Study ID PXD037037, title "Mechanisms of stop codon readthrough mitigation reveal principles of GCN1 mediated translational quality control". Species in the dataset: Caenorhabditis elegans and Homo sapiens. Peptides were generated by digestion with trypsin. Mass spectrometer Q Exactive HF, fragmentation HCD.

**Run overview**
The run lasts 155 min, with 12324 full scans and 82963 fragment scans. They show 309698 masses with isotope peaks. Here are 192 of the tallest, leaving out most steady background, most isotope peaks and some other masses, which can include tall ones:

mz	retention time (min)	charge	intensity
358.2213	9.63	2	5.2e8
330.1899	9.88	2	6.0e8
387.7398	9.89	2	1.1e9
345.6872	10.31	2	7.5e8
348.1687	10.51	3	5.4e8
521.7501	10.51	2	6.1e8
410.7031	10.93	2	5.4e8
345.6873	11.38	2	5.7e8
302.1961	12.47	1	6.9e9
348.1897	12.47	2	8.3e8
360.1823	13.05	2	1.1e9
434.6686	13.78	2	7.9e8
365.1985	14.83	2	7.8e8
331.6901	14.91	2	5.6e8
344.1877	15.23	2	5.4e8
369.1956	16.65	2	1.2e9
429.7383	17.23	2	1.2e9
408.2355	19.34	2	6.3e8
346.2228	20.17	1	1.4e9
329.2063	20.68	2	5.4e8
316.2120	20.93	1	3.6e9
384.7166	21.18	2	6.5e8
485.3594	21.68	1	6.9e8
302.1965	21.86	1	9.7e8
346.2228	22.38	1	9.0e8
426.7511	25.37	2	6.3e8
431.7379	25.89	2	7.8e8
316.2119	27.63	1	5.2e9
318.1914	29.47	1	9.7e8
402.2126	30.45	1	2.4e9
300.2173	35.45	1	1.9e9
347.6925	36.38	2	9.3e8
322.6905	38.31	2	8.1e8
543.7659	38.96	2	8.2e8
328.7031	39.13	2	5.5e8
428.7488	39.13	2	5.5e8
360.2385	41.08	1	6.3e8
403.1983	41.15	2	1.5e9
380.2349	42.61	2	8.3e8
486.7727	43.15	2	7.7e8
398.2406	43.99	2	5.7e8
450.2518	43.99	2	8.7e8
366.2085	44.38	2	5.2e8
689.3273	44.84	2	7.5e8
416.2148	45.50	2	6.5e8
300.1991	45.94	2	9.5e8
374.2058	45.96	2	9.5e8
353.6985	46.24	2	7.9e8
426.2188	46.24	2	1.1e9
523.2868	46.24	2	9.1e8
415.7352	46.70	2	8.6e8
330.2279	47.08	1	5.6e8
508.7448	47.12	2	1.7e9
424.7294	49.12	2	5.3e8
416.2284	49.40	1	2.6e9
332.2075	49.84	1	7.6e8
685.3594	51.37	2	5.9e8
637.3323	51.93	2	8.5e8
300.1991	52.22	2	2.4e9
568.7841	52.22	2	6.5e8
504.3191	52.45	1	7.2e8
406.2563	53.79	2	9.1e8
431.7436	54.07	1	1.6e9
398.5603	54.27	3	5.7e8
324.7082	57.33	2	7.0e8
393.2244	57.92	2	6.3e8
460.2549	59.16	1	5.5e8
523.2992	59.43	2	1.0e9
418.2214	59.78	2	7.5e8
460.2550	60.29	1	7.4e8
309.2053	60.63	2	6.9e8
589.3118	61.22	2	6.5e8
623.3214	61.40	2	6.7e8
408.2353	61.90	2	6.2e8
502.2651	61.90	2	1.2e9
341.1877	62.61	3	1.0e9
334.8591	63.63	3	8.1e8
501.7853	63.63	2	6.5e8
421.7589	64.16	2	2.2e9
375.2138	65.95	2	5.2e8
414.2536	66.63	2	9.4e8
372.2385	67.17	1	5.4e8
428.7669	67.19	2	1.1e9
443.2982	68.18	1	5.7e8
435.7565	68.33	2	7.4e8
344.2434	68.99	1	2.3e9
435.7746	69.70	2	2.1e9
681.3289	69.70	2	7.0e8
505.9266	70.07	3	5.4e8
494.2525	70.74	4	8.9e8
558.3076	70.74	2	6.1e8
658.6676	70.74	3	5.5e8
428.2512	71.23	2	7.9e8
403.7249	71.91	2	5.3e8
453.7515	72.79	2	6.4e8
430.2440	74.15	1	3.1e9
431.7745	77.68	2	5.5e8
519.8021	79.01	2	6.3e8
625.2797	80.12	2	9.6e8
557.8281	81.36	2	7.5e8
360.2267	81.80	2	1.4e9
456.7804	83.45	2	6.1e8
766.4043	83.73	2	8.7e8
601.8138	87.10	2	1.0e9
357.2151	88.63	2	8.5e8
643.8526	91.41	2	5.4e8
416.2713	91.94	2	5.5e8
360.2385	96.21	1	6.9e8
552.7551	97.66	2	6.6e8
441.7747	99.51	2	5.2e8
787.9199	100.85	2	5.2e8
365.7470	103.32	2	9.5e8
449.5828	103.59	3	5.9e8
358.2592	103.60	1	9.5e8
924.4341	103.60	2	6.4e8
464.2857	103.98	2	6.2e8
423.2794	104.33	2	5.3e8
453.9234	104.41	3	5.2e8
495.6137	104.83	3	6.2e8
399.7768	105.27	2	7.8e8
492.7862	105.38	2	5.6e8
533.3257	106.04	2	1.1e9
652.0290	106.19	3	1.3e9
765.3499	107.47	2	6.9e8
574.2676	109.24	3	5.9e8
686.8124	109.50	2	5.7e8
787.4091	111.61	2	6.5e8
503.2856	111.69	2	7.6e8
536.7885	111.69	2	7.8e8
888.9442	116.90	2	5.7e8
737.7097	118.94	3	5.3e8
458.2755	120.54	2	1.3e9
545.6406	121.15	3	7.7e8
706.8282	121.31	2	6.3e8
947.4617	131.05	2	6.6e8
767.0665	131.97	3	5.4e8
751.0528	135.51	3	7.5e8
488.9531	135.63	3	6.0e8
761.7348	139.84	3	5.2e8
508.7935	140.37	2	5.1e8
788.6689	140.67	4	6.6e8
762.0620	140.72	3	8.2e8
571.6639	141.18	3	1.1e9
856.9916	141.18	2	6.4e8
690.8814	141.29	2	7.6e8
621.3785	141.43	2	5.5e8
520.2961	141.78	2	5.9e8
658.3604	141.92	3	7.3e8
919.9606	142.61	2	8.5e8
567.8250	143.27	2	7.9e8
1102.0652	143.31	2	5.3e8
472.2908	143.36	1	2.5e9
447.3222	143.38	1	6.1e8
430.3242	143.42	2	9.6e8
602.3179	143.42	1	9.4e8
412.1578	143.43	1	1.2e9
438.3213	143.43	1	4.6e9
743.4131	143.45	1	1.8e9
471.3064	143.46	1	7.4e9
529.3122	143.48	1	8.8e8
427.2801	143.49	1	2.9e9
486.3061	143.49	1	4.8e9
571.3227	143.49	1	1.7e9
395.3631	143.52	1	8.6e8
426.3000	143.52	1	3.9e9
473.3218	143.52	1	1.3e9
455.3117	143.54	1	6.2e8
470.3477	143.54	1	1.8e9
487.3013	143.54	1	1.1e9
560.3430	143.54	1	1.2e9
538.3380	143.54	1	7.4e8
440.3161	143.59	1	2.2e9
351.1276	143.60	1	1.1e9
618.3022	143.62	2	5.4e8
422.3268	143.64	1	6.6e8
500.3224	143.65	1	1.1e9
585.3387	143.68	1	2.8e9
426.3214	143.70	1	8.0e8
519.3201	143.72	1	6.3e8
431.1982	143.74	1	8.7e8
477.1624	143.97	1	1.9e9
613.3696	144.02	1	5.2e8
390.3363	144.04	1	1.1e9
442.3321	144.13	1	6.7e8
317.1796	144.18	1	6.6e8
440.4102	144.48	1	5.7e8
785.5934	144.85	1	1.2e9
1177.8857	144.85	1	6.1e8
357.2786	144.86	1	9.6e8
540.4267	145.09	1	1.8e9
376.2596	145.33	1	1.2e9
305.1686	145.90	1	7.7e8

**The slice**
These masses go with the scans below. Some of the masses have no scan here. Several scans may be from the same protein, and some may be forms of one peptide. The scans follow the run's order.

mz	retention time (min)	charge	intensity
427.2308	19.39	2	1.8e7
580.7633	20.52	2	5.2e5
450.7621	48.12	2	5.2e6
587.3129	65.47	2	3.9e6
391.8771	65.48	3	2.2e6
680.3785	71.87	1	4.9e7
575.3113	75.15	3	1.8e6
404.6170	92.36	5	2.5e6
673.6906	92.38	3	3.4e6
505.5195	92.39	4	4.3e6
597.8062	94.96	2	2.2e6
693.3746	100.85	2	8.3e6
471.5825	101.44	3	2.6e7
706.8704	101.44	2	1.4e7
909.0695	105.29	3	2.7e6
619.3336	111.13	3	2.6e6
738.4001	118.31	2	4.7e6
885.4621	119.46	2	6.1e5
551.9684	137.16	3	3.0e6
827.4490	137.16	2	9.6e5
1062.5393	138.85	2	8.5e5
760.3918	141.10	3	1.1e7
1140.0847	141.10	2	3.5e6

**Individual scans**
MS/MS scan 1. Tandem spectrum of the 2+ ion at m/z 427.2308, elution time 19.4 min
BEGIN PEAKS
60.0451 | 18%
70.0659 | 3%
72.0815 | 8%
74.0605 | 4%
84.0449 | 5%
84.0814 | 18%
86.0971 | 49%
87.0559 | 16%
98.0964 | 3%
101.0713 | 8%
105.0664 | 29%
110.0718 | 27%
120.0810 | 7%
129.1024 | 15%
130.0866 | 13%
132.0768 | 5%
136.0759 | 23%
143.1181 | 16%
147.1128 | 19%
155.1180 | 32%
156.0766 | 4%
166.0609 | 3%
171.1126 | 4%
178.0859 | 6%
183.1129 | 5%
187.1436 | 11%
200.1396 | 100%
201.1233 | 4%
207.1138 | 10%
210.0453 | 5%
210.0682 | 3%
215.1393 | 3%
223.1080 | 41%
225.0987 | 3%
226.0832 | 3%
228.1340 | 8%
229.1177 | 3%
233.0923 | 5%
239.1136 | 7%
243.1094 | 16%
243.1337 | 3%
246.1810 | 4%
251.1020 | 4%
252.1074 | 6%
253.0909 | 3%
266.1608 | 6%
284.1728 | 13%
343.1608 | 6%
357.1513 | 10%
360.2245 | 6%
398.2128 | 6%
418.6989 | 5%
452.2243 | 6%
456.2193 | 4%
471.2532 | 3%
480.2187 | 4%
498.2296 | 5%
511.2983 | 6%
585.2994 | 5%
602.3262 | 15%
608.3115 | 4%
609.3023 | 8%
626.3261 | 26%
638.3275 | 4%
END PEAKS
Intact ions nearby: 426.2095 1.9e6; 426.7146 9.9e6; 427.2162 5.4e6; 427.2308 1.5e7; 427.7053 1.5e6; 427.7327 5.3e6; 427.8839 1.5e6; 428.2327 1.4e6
Peak labels: 147.1128 is y1 +K, 284.1728 is y2 +H, 511.2983 is y4 +NI, 626.3261 is y5 +D, 228.1340 is b2 +NL, 343.1608 is b3 +D, 129.1024 is y1-18, 130.0866 is y1-17, 266.1608 is y2-18, 608.3115 is y5-18, 609.3023 is y5-17, 87.0559 is a1, 200.1396 is a2, 201.1233 is internal-LD-28, 229.1177 is internal-LD, 480.2187 is internal-DNIH, 84.0814 is immonium K-17, 86.0971 is immonium L/I, 110.0718 is immonium H
Call: NLDNIHK [likely]

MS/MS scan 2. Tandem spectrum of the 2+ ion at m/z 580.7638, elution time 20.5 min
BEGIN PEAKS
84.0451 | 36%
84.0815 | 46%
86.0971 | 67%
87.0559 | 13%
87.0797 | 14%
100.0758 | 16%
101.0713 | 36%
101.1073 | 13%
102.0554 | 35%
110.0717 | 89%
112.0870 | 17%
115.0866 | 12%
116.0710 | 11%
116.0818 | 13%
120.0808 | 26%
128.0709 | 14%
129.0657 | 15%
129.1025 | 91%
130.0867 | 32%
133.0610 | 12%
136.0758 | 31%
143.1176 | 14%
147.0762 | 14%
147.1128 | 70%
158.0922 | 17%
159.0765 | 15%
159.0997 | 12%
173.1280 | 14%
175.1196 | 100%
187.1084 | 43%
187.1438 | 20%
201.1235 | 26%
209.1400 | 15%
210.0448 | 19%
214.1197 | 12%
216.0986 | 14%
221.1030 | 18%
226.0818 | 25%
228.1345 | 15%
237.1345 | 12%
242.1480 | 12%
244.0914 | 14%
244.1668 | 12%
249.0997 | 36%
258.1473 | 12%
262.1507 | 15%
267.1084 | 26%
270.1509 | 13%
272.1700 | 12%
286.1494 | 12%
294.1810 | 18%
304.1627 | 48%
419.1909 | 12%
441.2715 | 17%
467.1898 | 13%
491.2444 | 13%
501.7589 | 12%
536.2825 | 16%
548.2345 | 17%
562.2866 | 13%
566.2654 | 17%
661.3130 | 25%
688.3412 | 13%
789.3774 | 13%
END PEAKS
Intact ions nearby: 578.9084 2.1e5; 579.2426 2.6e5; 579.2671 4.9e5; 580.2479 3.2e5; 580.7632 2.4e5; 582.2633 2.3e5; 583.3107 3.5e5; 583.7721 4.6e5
Peak labels: 175.1196 is y1 +R, 304.1627 is y2 +E, 419.1909 is y3 +D, 548.2345 is y4 +E, 661.3130 is y5 +L, 789.3774 is y6 +Q, 244.0914 is b2 +EN, 158.0922 is y1-17, 286.1494 is y2-18, 226.0818 is b2-18, 102.0554 is a1, 216.0986 is a2, 84.0451 is immonium E-18, 86.0971 is immonium L/I, 87.0559 is immonium N, 101.0713 is immonium Q, 112.0870 is immonium R-17
Call: ENQQLEDER [probable]

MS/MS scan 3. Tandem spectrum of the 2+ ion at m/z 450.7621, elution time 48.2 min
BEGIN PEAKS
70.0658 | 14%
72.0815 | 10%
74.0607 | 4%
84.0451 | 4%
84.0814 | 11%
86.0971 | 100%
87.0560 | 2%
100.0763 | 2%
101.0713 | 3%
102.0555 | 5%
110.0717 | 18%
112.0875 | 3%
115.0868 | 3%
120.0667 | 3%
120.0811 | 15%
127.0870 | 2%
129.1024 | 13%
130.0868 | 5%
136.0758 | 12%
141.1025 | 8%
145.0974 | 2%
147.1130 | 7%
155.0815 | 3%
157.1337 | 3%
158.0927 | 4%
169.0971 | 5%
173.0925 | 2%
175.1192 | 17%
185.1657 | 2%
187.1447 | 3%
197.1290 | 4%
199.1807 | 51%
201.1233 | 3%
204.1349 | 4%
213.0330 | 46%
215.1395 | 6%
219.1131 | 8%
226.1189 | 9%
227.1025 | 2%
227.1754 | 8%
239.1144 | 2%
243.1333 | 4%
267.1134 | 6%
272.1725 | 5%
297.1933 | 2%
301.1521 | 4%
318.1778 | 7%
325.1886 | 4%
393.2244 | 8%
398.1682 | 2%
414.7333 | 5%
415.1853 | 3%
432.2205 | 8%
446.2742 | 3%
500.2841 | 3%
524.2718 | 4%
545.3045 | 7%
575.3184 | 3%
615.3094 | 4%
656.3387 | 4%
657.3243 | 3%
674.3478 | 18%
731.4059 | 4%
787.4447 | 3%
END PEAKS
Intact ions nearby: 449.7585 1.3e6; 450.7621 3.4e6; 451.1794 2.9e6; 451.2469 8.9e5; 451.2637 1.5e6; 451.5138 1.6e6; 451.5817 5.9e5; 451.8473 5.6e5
Peak labels: 147.1130 is y1 +K, 204.1349 is y2 +G, 318.1778 is y3 +N, 432.2205 is y4 +N, 545.3045 is y5 +L, 674.3478 is y6 +E, 227.1754 is b2 +LI, 129.1024 is y1-18, 130.0868 is y1-17, 301.1521 is y3-17, 656.3387 is y6-18, 657.3243 is y6-17, 199.1807 is a2, 215.1395 is internal-IE-28, 243.1333 is internal-IE, 84.0451 is immonium E-18, 84.0814 is immonium K-17, 86.0971 is immonium L/I, 87.0560 is immonium N, 102.0555 is immonium E
Call: LIELNNGK [confident]

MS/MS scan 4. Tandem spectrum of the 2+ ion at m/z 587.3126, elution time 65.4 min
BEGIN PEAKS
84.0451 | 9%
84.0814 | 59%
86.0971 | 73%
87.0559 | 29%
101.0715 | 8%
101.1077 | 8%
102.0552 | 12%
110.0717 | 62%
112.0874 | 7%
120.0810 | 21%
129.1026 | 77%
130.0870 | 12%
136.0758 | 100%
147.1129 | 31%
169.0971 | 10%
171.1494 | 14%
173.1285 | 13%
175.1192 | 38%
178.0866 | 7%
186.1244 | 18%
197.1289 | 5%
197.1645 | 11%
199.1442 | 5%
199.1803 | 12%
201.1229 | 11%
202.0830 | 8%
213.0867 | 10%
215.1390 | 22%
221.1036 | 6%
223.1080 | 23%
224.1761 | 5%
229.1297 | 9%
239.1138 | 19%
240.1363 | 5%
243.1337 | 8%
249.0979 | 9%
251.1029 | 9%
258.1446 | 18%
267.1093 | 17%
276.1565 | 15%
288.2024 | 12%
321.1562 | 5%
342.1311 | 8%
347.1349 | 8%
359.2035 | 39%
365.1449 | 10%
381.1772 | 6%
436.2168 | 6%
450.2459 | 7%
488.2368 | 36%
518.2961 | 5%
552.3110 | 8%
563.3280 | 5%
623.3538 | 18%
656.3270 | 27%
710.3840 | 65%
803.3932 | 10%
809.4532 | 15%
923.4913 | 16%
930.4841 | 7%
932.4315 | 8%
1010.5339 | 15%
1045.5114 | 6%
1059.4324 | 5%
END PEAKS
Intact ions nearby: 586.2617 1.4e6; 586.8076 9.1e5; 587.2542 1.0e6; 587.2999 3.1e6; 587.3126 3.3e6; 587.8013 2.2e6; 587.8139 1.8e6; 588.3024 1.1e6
Peak labels: 147.1129 is y1 +K, 276.1565 is y2 +E, 488.2368 is y4 +PD, 656.3270 is y6 +PA, 803.3932 is y7 +F, 932.4315 is y8 +E, 1045.5114 is y9 +I, 518.2961 is b4, 129.1026 is y1-18, 130.0870 is y1-17, 258.1446 is y2-18, 224.1761 is b2-18, 101.1077 is a1, 342.1311 is internal-PDE, 381.1772 is internal-PAPD, 84.0451 is immonium E-18, 84.0814 is immonium K-17, 86.0971 is immonium L/I, 102.0552 is immonium E, 120.0810 is immonium F
Call: KIEFPAPDEK [confident]

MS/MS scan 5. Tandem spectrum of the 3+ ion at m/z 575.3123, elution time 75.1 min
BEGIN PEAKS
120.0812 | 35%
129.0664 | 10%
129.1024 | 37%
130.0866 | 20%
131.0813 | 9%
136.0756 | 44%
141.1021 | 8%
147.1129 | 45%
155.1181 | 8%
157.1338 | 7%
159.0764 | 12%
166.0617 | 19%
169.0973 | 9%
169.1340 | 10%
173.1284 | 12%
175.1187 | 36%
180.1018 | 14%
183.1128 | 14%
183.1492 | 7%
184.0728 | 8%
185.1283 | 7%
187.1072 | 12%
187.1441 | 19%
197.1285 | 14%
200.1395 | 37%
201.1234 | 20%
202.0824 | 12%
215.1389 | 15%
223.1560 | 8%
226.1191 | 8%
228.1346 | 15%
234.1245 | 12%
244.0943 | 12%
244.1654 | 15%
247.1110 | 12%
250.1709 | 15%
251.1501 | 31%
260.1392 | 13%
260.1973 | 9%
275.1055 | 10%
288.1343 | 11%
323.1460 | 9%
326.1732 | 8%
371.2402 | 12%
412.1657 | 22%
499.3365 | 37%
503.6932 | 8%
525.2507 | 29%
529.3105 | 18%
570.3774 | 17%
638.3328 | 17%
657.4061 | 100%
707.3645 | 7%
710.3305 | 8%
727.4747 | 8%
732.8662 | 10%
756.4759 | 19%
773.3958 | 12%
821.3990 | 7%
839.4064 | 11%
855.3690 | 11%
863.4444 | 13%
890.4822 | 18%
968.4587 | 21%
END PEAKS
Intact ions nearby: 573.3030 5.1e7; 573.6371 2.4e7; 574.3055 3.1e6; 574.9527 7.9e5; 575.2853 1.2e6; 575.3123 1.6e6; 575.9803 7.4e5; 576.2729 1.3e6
Peak labels: 147.1129 is y1 +K, 499.3365 is y4 +PVR, 250.1709 is y4^2, 570.3774 is y5 +A, 657.4061 is y6 +S, 756.4759 is y7 +V, 251.1501 is b2 +IH, 839.4064 is b7, 968.4587 is b8 +E, 129.1024 is y1-18, 130.0866 is y1-17, 821.3990 is b7-18, 525.2507 is b9-18^2, 223.1560 is a2
Call: IHC[Carbamidomethyl]LISN[Deamidated]EVSAPVRK [probable]

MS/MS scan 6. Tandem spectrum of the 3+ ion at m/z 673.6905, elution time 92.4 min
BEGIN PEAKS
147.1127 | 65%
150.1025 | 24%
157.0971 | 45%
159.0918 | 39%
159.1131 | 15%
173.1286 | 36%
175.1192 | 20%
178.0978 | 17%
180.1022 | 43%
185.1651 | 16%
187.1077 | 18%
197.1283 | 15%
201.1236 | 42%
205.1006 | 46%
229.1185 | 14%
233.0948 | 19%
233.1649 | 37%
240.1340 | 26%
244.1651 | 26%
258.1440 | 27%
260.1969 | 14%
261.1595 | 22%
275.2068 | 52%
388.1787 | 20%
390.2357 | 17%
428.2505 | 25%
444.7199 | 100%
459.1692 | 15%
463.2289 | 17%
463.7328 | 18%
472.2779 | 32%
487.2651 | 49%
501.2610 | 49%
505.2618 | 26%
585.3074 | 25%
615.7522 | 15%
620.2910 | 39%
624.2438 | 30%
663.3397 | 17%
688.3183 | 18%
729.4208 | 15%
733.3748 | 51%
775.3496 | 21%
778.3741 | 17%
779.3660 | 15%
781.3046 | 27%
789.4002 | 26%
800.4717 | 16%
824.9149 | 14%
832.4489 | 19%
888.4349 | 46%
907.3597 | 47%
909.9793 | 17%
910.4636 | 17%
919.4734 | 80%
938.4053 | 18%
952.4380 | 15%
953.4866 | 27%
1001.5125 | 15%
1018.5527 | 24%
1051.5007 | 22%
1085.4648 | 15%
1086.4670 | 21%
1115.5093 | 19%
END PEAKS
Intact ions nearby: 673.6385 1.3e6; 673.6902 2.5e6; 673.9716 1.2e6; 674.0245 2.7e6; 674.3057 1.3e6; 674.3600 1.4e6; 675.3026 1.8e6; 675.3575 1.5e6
Peak labels: 147.1127 is y1 +K, 275.2068 is y2 +K, 390.2357 is y3 +D, 505.2618 is y4 +D, 620.2910 is y5 +D, 733.3748 is y6 +I, 832.4489 is y7 +V, 919.4734 is y8 +S, 1018.5527 is y9 +V, 824.9149 is y15^2, 909.9793 is y17^2 +GL, 953.4866 is y18^2 +S, 201.1236 is b2 +LS, 258.1440 is b3 +G, 428.2505 is b5 +LG, 888.4349 is b9, 444.7199 is b9^2, 1001.5125 is b10 +L, 501.2610 is b10^2, 187.1077 is y3-17^2, 240.1340 is b3-18, 585.3074 is b12-18^2, 173.1286 is a2, 229.1185 is internal-DL, 459.1692 is internal-IDDD
Call: LSGLGHAHDLVSVIDDDKK [confident]

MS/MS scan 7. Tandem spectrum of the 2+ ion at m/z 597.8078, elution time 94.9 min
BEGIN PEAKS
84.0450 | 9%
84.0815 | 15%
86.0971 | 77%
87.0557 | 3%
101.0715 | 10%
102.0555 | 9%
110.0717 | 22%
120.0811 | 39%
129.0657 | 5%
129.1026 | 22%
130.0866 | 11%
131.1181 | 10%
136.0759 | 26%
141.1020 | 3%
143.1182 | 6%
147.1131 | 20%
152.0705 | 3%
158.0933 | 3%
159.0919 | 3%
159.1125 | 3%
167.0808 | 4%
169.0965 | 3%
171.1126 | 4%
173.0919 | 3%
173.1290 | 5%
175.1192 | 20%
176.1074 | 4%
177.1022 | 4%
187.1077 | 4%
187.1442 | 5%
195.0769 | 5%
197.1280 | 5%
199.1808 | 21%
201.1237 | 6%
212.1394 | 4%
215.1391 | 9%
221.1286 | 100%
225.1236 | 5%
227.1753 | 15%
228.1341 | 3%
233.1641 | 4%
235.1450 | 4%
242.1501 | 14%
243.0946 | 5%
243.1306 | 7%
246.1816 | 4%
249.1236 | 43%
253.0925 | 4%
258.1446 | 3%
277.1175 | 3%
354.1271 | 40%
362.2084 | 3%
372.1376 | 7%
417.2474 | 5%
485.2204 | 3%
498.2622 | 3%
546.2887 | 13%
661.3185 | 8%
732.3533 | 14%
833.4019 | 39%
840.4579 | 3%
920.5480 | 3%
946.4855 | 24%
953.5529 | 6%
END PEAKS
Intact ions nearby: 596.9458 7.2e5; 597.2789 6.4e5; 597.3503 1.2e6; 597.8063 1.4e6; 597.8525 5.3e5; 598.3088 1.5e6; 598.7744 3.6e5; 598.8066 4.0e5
Peak labels: 175.1192 is y1 +R, 417.2474 is y3 +LE, 546.2887 is y4 +E, 661.3185 is y5 +D, 732.3533 is y6 +A, 833.4019 is y7 +T, 946.4855 is y8 +I, 249.1236 is b2 +TF, 362.2084 is b3 +I, 158.0933 is y1-17, 221.1286 is a2, 173.0919 is internal-TA, 187.1442 is internal-IT-28, 197.1280 is internal-IT-18, 215.1391 is internal-IT, 84.0450 is immonium E-18, 86.0971 is immonium L/I, 102.0555 is immonium E, 120.0811 is immonium F
Call: TFITADELER [confident]

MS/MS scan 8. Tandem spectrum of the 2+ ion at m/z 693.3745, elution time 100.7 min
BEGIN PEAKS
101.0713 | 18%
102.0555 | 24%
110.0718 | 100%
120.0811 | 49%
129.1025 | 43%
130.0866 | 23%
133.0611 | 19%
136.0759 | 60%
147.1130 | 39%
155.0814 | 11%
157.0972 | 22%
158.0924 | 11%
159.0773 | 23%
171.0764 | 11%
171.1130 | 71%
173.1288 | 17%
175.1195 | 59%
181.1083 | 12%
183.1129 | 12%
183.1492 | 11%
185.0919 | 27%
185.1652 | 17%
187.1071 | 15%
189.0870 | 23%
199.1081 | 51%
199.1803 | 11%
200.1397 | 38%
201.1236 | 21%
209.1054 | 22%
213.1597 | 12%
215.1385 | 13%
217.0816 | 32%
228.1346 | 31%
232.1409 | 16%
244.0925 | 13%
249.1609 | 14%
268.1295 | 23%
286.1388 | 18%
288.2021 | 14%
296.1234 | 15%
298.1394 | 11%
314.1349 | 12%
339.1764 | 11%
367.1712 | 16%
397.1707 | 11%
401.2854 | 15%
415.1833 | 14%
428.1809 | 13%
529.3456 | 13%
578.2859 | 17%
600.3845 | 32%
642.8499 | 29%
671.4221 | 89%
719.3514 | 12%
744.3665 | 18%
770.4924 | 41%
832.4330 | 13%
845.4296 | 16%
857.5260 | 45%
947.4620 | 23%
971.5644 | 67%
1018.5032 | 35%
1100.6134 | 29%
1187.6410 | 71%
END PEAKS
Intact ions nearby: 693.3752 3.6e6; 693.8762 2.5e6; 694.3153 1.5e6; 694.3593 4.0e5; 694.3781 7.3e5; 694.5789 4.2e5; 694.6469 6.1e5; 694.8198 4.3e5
Peak labels: 175.1195 is y1 +R, 288.2021 is y2 +L, 401.2854 is y3 +L, 529.3456 is y4 +Q, 600.3845 is y5 +A, 671.4221 is y6 +A, 770.4924 is y7 +V, 857.5260 is y8 +S, 971.5644 is y9 +N, 1100.6134 is y10 +E, 1187.6410 is y11 +S, 642.8499 is y12^2 +P, 199.1081 is b2 +TP, 286.1388 is b3 +S, 415.1833 is b4 +E, 158.0924 is y1-17, 268.1295 is b3-18, 397.1707 is b4-18, 171.1130 is a2, 157.0972 is internal-PS-28, 185.0919 is internal-PS, 187.1071 is internal-SV, 189.0870 is internal-SE-28, 217.0816 is internal-SE, 244.0925 is internal-EN, 296.1234 is internal-PSE-18, 314.1349 is internal-PSE, 428.1809 is internal-PSEN, 101.0713 is immonium Q, 102.0555 is immonium E
Call: TPSENSVAAQLLR [confident]

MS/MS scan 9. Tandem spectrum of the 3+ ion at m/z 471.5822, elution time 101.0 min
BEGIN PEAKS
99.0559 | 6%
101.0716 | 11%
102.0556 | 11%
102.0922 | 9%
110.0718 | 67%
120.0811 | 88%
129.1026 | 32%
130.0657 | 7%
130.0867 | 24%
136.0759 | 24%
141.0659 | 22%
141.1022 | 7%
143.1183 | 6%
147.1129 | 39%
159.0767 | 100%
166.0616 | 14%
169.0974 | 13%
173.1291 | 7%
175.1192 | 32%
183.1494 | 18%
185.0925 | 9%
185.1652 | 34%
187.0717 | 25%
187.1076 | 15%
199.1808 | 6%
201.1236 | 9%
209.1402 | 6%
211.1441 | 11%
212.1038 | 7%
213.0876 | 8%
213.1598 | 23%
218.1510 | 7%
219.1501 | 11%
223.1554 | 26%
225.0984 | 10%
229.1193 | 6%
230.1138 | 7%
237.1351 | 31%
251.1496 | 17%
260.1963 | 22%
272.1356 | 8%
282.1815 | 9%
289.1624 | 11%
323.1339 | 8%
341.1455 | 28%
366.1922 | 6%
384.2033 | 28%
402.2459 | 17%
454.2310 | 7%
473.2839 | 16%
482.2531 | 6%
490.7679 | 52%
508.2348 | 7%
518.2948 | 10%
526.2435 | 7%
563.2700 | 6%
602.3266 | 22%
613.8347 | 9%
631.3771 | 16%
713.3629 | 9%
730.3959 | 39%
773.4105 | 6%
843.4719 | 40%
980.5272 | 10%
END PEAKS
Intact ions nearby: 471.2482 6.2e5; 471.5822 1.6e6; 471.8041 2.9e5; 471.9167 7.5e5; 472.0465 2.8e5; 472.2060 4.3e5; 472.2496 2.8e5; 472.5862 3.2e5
Peak labels: 175.1192 is y1 +R, 289.1624 is y2 +N, 402.2459 is y3 +L, 473.2839 is y4 +A, 602.3266 is y5 +E, 843.4719 is y7 +IQ, 980.5272 is y8 +H, 490.7679 is y8^2, 613.8347 is y10^2 +FV, 187.0717 is b2 +DA, 272.1356 is y2-17, 713.3629 is y6-17, 482.2531 is y8-17^2, 159.0767 is a2, 209.1402 is internal-VH-28, 223.1554 is internal-HI-28, 237.1351 is internal-VH, 251.1496 is internal-HI, 384.2033 is internal-FVH, 101.0716 is immonium Q, 102.0556 is immonium E, 110.0718 is immonium H, 120.0811 is immonium F
Call: DAFVHIQEALNR [confident]

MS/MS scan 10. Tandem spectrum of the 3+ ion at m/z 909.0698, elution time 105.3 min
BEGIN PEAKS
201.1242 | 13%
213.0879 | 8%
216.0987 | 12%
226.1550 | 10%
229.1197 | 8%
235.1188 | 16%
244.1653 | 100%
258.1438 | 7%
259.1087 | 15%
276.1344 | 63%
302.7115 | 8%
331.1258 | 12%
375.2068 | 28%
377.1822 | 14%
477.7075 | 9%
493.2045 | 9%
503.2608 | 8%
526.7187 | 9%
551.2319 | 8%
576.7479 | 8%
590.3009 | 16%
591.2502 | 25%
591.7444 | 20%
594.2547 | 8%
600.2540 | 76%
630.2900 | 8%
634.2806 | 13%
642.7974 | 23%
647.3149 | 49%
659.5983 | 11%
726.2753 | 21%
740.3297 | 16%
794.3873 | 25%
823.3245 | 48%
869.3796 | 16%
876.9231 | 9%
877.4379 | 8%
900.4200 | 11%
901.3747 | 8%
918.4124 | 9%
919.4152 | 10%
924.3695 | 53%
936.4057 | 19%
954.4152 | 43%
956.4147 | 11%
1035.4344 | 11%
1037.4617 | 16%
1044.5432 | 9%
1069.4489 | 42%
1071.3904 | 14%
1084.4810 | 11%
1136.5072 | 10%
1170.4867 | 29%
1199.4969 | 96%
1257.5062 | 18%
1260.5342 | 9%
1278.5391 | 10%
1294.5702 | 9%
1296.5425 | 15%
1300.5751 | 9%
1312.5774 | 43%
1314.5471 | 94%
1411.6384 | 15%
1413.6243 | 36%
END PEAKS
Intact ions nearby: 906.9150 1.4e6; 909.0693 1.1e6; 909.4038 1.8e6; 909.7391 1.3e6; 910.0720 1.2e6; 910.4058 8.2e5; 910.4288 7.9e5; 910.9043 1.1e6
Peak labels: 244.1653 is y2 +PK, 375.2068 is y3 +M, 503.2608 is y4 +Q, 590.3009 is y5 +S, 647.3149 is y6 +G, 794.3873 is y7 +F, 954.4152 is y8 +C[Carbamidomethyl], 477.7075 is y8^2, 1069.4489 is y9 +D, 1170.4867 is y10 +T, 1257.5062 is y11 +S, 1314.5471 is y12 +G, 1413.6243 is y13 +V, 276.1344 is b2 +FQ, 377.1822 is b3 +T, 740.3297 is b6 +PHE, 869.3796 is b7 +E, 956.4147 is b8 +S, 1084.4810 is b9 +Q, 1199.4969 is b10 +D, 600.2540 is b10^2, 1312.5774 is b11 +I, 1411.6384 is b12 +V, 226.1550 is y2-18, 630.2900 is y6-17, 936.4057 is y8-18, 526.7187 is y9-17^2, 576.7479 is y10-18^2, 1296.5425 is y12-18, 259.1087 is b2-17, 591.2502 is b10-18^2, 591.7444 is b10-17^2, 1294.5702 is b11-18, 201.1242 is internal-DI-28, 216.0987 is internal-SQ, 229.1197 is internal-DI, 235.1188 is internal-PH, 331.1258 is internal-SQD, 493.2045 is internal-PHEE
Call: FQTPHEESQDIVGSTDC[Carbamidomethyl]FGSQMPK [confident]

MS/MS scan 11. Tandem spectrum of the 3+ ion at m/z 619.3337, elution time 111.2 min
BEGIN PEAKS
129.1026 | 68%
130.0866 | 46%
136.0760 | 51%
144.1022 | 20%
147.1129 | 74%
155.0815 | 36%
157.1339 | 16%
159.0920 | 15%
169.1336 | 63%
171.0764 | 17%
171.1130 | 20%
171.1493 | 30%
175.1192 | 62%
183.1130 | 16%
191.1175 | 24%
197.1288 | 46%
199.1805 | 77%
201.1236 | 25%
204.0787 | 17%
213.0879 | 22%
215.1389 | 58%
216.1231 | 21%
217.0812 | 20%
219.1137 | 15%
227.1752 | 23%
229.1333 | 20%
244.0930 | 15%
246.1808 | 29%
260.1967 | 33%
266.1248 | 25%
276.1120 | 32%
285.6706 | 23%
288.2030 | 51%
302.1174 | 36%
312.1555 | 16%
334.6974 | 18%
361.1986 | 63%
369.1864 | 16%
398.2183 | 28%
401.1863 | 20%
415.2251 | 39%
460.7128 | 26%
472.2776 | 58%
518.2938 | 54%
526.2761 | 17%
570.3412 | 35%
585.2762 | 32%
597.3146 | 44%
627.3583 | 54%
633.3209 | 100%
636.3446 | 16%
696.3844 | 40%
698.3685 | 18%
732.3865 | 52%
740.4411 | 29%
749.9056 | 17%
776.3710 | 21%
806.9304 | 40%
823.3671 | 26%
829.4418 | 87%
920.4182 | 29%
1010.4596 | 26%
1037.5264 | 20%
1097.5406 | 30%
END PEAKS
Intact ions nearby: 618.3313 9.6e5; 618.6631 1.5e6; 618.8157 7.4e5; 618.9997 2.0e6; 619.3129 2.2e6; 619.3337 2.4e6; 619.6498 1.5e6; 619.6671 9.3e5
Peak labels: 175.1192 is y1 +R, 570.3412 is y5, 285.6706 is y5^2, 627.3583 is y6 +G, 740.4411 is y7 +I, 636.3446 is y11^2, 749.9056 is y13^2 +NL, 806.9304 is y14^2 +N, 229.1333 is y2-17, 1097.5406 is b9-18, 215.1389 is a2, 136.0760 is immonium Y
Call: ELNNLRYPDIGPINAR as its M+1 isotope [probable]

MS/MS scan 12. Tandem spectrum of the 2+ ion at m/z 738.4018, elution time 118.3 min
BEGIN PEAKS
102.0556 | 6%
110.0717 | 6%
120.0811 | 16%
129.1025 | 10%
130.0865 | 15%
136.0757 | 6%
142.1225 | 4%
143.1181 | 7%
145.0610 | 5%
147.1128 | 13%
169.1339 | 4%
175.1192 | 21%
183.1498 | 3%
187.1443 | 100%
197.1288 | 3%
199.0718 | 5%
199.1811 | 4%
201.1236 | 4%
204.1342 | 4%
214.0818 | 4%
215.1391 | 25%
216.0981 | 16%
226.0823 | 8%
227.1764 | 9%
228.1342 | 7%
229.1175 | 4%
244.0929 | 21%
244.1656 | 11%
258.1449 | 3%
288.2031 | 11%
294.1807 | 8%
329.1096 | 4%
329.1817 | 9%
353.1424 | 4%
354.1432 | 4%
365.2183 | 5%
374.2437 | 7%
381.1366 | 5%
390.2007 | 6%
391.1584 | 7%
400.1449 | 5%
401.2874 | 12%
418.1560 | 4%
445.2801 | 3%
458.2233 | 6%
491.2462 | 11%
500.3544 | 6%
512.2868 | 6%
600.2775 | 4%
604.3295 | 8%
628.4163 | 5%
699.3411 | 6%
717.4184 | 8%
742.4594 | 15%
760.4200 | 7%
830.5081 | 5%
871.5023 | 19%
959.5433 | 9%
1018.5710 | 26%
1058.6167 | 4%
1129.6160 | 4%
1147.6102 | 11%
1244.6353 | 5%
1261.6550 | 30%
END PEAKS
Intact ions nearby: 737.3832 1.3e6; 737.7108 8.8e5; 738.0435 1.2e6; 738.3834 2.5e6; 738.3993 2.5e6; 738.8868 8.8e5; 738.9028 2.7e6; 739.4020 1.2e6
Peak labels: 175.1192 is y1 +R, 288.2031 is y2 +L, 401.2874 is y3 +L, 500.3544 is y4 +V, 628.4163 is y5 +Q, 742.4594 is y6 +N, 871.5023 is y7 +E, 1018.5710 is y8 +F, 1147.6102 is y9 +E, 1261.6550 is y10 +N, 215.1391 is b2 +TI, 329.1817 is b3 +N, 458.2233 is b4 +E, 1244.6353 is y10-17, 197.1288 is b2-18, 187.1443 is a2, 199.1811 is internal-LL-28, 216.0981 is internal-NE-28, 226.0823 is internal-NE-18, 227.1764 is internal-LL, 228.1342 is internal-IN, 244.0929 is internal-NE, 391.1584 is internal-NEF, 102.0556 is immonium E, 120.0811 is immonium F
Call: TINEFENQVLLR [confident]

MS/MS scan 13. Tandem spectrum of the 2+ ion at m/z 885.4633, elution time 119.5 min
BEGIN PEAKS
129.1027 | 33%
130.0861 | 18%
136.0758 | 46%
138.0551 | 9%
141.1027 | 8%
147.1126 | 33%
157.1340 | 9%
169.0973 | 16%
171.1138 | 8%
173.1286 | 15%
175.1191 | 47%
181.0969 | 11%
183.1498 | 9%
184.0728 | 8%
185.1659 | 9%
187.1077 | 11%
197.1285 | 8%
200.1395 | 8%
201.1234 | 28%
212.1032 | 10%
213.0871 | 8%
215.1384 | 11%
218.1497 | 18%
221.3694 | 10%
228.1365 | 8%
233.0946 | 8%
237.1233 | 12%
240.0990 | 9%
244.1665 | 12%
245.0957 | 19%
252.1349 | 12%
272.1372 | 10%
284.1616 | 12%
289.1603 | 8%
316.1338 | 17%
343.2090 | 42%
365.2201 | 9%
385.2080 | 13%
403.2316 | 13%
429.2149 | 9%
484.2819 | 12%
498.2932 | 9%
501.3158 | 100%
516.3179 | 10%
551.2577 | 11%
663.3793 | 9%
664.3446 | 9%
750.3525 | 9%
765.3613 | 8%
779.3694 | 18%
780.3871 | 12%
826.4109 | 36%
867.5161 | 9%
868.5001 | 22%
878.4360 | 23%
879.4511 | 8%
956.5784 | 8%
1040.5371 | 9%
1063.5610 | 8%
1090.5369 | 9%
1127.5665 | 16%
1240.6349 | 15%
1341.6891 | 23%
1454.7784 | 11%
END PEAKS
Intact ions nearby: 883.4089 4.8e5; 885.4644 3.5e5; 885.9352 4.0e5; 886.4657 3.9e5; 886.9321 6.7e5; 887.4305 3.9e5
Peak labels: 175.1191 is y1 +R, 343.2090 is y3 +PA, 826.4109 is y8, 1040.5371 is y10 +TL, 1127.5665 is y11 +S, 1240.6349 is y12 +L, 1341.6891 is y13 +T, 1454.7784 is y14 +I, 245.0957 is b2 +M[Oxidation]P, 316.1338 is b3 +A, 429.2149 is b4 +I, 181.0969 is b2-64, 252.1349 is b3-64, 365.2201 is b4-64
Call: M[Oxidation]PAITLSTLPSPSDPAR [confident]

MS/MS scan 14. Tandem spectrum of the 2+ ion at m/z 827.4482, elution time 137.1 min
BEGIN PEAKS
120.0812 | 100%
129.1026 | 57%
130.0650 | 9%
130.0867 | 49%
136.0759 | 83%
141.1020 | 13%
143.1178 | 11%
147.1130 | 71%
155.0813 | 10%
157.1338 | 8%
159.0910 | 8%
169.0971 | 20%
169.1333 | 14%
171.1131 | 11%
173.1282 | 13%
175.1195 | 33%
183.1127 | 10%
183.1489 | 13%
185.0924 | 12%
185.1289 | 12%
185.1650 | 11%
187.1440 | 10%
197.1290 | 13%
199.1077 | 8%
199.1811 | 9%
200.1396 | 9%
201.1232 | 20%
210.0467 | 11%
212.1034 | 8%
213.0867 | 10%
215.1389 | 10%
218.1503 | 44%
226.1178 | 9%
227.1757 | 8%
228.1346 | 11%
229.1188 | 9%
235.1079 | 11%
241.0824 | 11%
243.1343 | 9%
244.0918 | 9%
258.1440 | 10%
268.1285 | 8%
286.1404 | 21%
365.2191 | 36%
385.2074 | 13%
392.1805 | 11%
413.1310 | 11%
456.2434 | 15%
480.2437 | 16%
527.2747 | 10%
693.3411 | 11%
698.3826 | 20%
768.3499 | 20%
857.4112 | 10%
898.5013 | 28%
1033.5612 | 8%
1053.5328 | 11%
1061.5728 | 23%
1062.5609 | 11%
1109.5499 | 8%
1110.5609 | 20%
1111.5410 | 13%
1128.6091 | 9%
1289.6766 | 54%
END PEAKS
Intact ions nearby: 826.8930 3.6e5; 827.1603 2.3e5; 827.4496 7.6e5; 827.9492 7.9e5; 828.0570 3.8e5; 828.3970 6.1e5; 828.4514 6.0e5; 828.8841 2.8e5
Peak labels: 147.1130 is y1 +K, 218.1503 is y2 +A, 365.2191 is y3 +F, 480.2437 is y4 +D, 185.1289 is b2 +IA, 698.3826 is b6, 898.5013 is b8 +SL, 1061.5728 is b9 +Y, 1289.6766 is b11 +LD, 129.1026 is y1-18, 130.0867 is y1-17, 200.1396 is y2-18, 201.1232 is y2-17, 1053.5328 is y9-18, 157.1338 is a2, 229.1188 is internal-LD, 392.1805 is internal-YLD, 120.0812 is immonium F, 136.0759 is immonium Y
Call: IAERLDSLYLDFAK [confident]

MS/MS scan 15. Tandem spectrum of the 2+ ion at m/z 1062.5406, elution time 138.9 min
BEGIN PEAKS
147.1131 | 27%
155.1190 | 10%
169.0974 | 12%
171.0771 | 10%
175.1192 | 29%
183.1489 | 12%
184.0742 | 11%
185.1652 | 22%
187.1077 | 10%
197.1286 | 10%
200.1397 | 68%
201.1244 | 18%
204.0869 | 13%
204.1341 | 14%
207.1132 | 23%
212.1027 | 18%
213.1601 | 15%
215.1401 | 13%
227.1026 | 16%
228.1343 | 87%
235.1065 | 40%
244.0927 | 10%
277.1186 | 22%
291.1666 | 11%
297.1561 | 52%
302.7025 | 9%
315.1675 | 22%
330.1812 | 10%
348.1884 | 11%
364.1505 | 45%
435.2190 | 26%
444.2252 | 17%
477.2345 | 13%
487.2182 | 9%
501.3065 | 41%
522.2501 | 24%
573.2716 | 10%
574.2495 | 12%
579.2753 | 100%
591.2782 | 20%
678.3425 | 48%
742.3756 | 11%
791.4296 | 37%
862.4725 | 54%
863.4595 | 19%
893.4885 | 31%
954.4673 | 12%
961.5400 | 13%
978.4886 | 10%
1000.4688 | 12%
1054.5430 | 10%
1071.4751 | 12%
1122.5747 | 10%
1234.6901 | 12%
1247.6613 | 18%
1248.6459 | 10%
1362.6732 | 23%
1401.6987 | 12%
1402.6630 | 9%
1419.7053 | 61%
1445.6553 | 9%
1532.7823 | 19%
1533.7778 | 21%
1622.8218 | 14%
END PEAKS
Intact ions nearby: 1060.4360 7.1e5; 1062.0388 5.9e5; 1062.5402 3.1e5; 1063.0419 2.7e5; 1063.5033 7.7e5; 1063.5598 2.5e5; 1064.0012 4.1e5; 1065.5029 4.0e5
Peak labels: 147.1131 is y1 +K, 204.1341 is y2 +G, 291.1666 is y3 +S, 348.1884 is y4 +G, 435.2190 is y5 +S, 522.2501 is y6 +S, 579.2753 is y7 +G, 678.3425 is y8 +V, 791.4296 is y9 +L, 862.4725 is y10 +A, 961.5400 is y11 +V, 1247.6613 is y14 +GQT, 1362.6732 is y15 +N[Deamidated], 1419.7053 is y16 +G, 1532.7823 is y17 +I, 228.1343 is b2 +NI, 315.1675 is b3 +S, 591.2782 is b5 +FE, 187.1077 is y2-17, 330.1812 is y4-18, 1401.6987 is y16-18, 1402.6630 is y16-17, 297.1561 is b3-18, 444.2252 is b4-18, 573.2716 is b5-18, 574.2495 is b5-17, 200.1397 is a2, 185.1652 is internal-LV-28, 201.1244 is internal-IS, 207.1132 is internal-SF-28, 213.1601 is internal-LV, 235.1065 is internal-SF, 277.1186 is internal-FE, 364.1505 is internal-SFE, 477.2345 is internal-ISFE, 1533.7778 is y17 13C
Call: NISFEIGN[Deamidated]GQTVALVGSSGSGK as its M+1 isotope [probable]

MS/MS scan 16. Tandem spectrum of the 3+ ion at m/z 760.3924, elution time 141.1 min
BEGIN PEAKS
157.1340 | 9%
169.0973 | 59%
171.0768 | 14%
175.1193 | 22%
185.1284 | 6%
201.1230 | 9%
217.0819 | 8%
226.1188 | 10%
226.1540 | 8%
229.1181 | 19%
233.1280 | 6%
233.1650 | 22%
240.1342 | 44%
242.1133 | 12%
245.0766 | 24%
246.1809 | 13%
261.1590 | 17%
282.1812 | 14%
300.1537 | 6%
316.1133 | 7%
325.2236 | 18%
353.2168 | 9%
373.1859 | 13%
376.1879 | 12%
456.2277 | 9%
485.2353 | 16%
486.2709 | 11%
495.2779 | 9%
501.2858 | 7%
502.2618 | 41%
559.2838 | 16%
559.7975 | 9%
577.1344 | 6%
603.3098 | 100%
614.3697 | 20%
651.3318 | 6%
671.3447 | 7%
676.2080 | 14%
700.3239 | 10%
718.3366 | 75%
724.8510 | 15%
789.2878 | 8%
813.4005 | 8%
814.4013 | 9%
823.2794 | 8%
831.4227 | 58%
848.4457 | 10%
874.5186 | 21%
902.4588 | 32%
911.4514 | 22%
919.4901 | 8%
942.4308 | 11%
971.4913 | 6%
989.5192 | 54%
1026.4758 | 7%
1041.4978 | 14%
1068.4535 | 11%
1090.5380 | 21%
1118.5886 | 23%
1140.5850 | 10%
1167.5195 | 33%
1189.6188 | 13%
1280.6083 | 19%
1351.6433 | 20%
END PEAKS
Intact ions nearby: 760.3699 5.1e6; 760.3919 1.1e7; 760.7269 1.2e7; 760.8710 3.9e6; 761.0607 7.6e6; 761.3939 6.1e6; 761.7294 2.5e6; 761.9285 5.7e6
Peak labels: 175.1193 is y1 +R, 502.2618 is y4 +PTE, 603.3098 is y5 +T, 718.3366 is y6 +D, 831.4227 is y7 +L, 902.4588 is y8 +A, 1090.5380 is y10 +TS, 226.1540 is b2 +KP, 501.2858 is b4 +QF, 614.3697 is b5 +I, 874.5186 is b7 +FL, 495.2779 is b8^2 +D, 1118.5886 is b9 +E, 559.7975 is b9^2, 1189.6188 is b10 +A, 485.2353 is y4-17, 700.3239 is y6-18, 814.4013 is y7-17, 169.0973 is b3-17^2, 486.2709 is b8-18^2, 157.1340 is internal-AL-28, 185.1284 is internal-AL, 201.1230 is internal-LD-28, 217.0819 is internal-DT, 226.1188 is internal-PQ, 229.1181 is internal-LD, 233.1650 is internal-FI-28, 245.0766 is internal-DE, 261.1590 is internal-FI, 300.1537 is internal-ALD, 316.1133 is internal-DEA, 373.1859 is internal-PQF, 376.1879 is internal-FLD
Call: KPQFIFLDEATSALDTPTER [confident]

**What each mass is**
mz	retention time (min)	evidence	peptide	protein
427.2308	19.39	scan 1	NLDNIHK (uncertain)	inx-12, if the peptide is right
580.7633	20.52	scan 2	ENQQLEDER	knl-3
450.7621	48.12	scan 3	LIELNNGK	inx-12
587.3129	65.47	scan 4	KIEFPAPDEK	rpt-6
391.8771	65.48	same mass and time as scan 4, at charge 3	KIEFPAPDEK	rpt-6
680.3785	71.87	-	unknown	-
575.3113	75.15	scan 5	IHC[Carbamidomethyl]LISN[Deamidated]EVSAPVRK	gyg-1
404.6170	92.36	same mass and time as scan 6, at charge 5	LSGLGHAHDLVSVIDDDKK	pgl-1
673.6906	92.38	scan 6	LSGLGHAHDLVSVIDDDKK	pgl-1
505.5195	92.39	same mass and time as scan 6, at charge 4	LSGLGHAHDLVSVIDDDKK	pgl-1
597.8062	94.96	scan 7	TFITADELER	atn-1
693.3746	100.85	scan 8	TPSENSVAAQLLR	nra-2
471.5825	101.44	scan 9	DAFVHIQEALNR	gyg-1
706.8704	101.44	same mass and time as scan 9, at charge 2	DAFVHIQEALNR	gyg-1
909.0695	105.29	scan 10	FQTPHEESQDIVGSTDC[Carbamidomethyl]FGSQMPK	gyg-1
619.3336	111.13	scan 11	ELNNLRYPDIGPINAR as its M+1 isotope	atn-1
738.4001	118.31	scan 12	TINEFENQVLLR	atn-1
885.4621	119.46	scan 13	M[Oxidation]PAITLSTLPSPSDPAR	nra-2
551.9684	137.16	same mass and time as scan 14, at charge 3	IAERLDSLYLDFAK	atn-1
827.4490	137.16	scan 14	IAERLDSLYLDFAK	atn-1
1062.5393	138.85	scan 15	NISFEIGN[Deamidated]GQTVALVGSSGSGK as its M+1 isotope	hmt-1
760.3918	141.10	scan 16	KPQFIFLDEATSALDTPTER	hmt-1
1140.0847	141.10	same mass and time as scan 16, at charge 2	KPQFIFLDEATSALDTPTER	hmt-1

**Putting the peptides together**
- Scans 5, 9 and 10: 3 peptides of Glycogenin-1 (gyg-1, H2KYQ5). These scans cover residues 34-48, 334-357 and 414-425 of its 429 residues.
- Scans 7, 11, 12 and 14: 4 peptides of Alpha-actinin, sarcomeric (atn-1, Q23158). These scans cover residues 491-506, 534-547, 759-770 and 872-881 of its 920 residues.
- Scans 8 and 13: 2 peptides of Nicalin (nra-2, A5JYX8). These scans cover residues 330-342 and 381-397 of its 563 residues.
- Scans 15 and 16: 2 peptides of Heavy metal tolerance factor 1 (hmt-1, G5EFD4). These scans cover residues 568-589 and 704-723 of its 801 residues.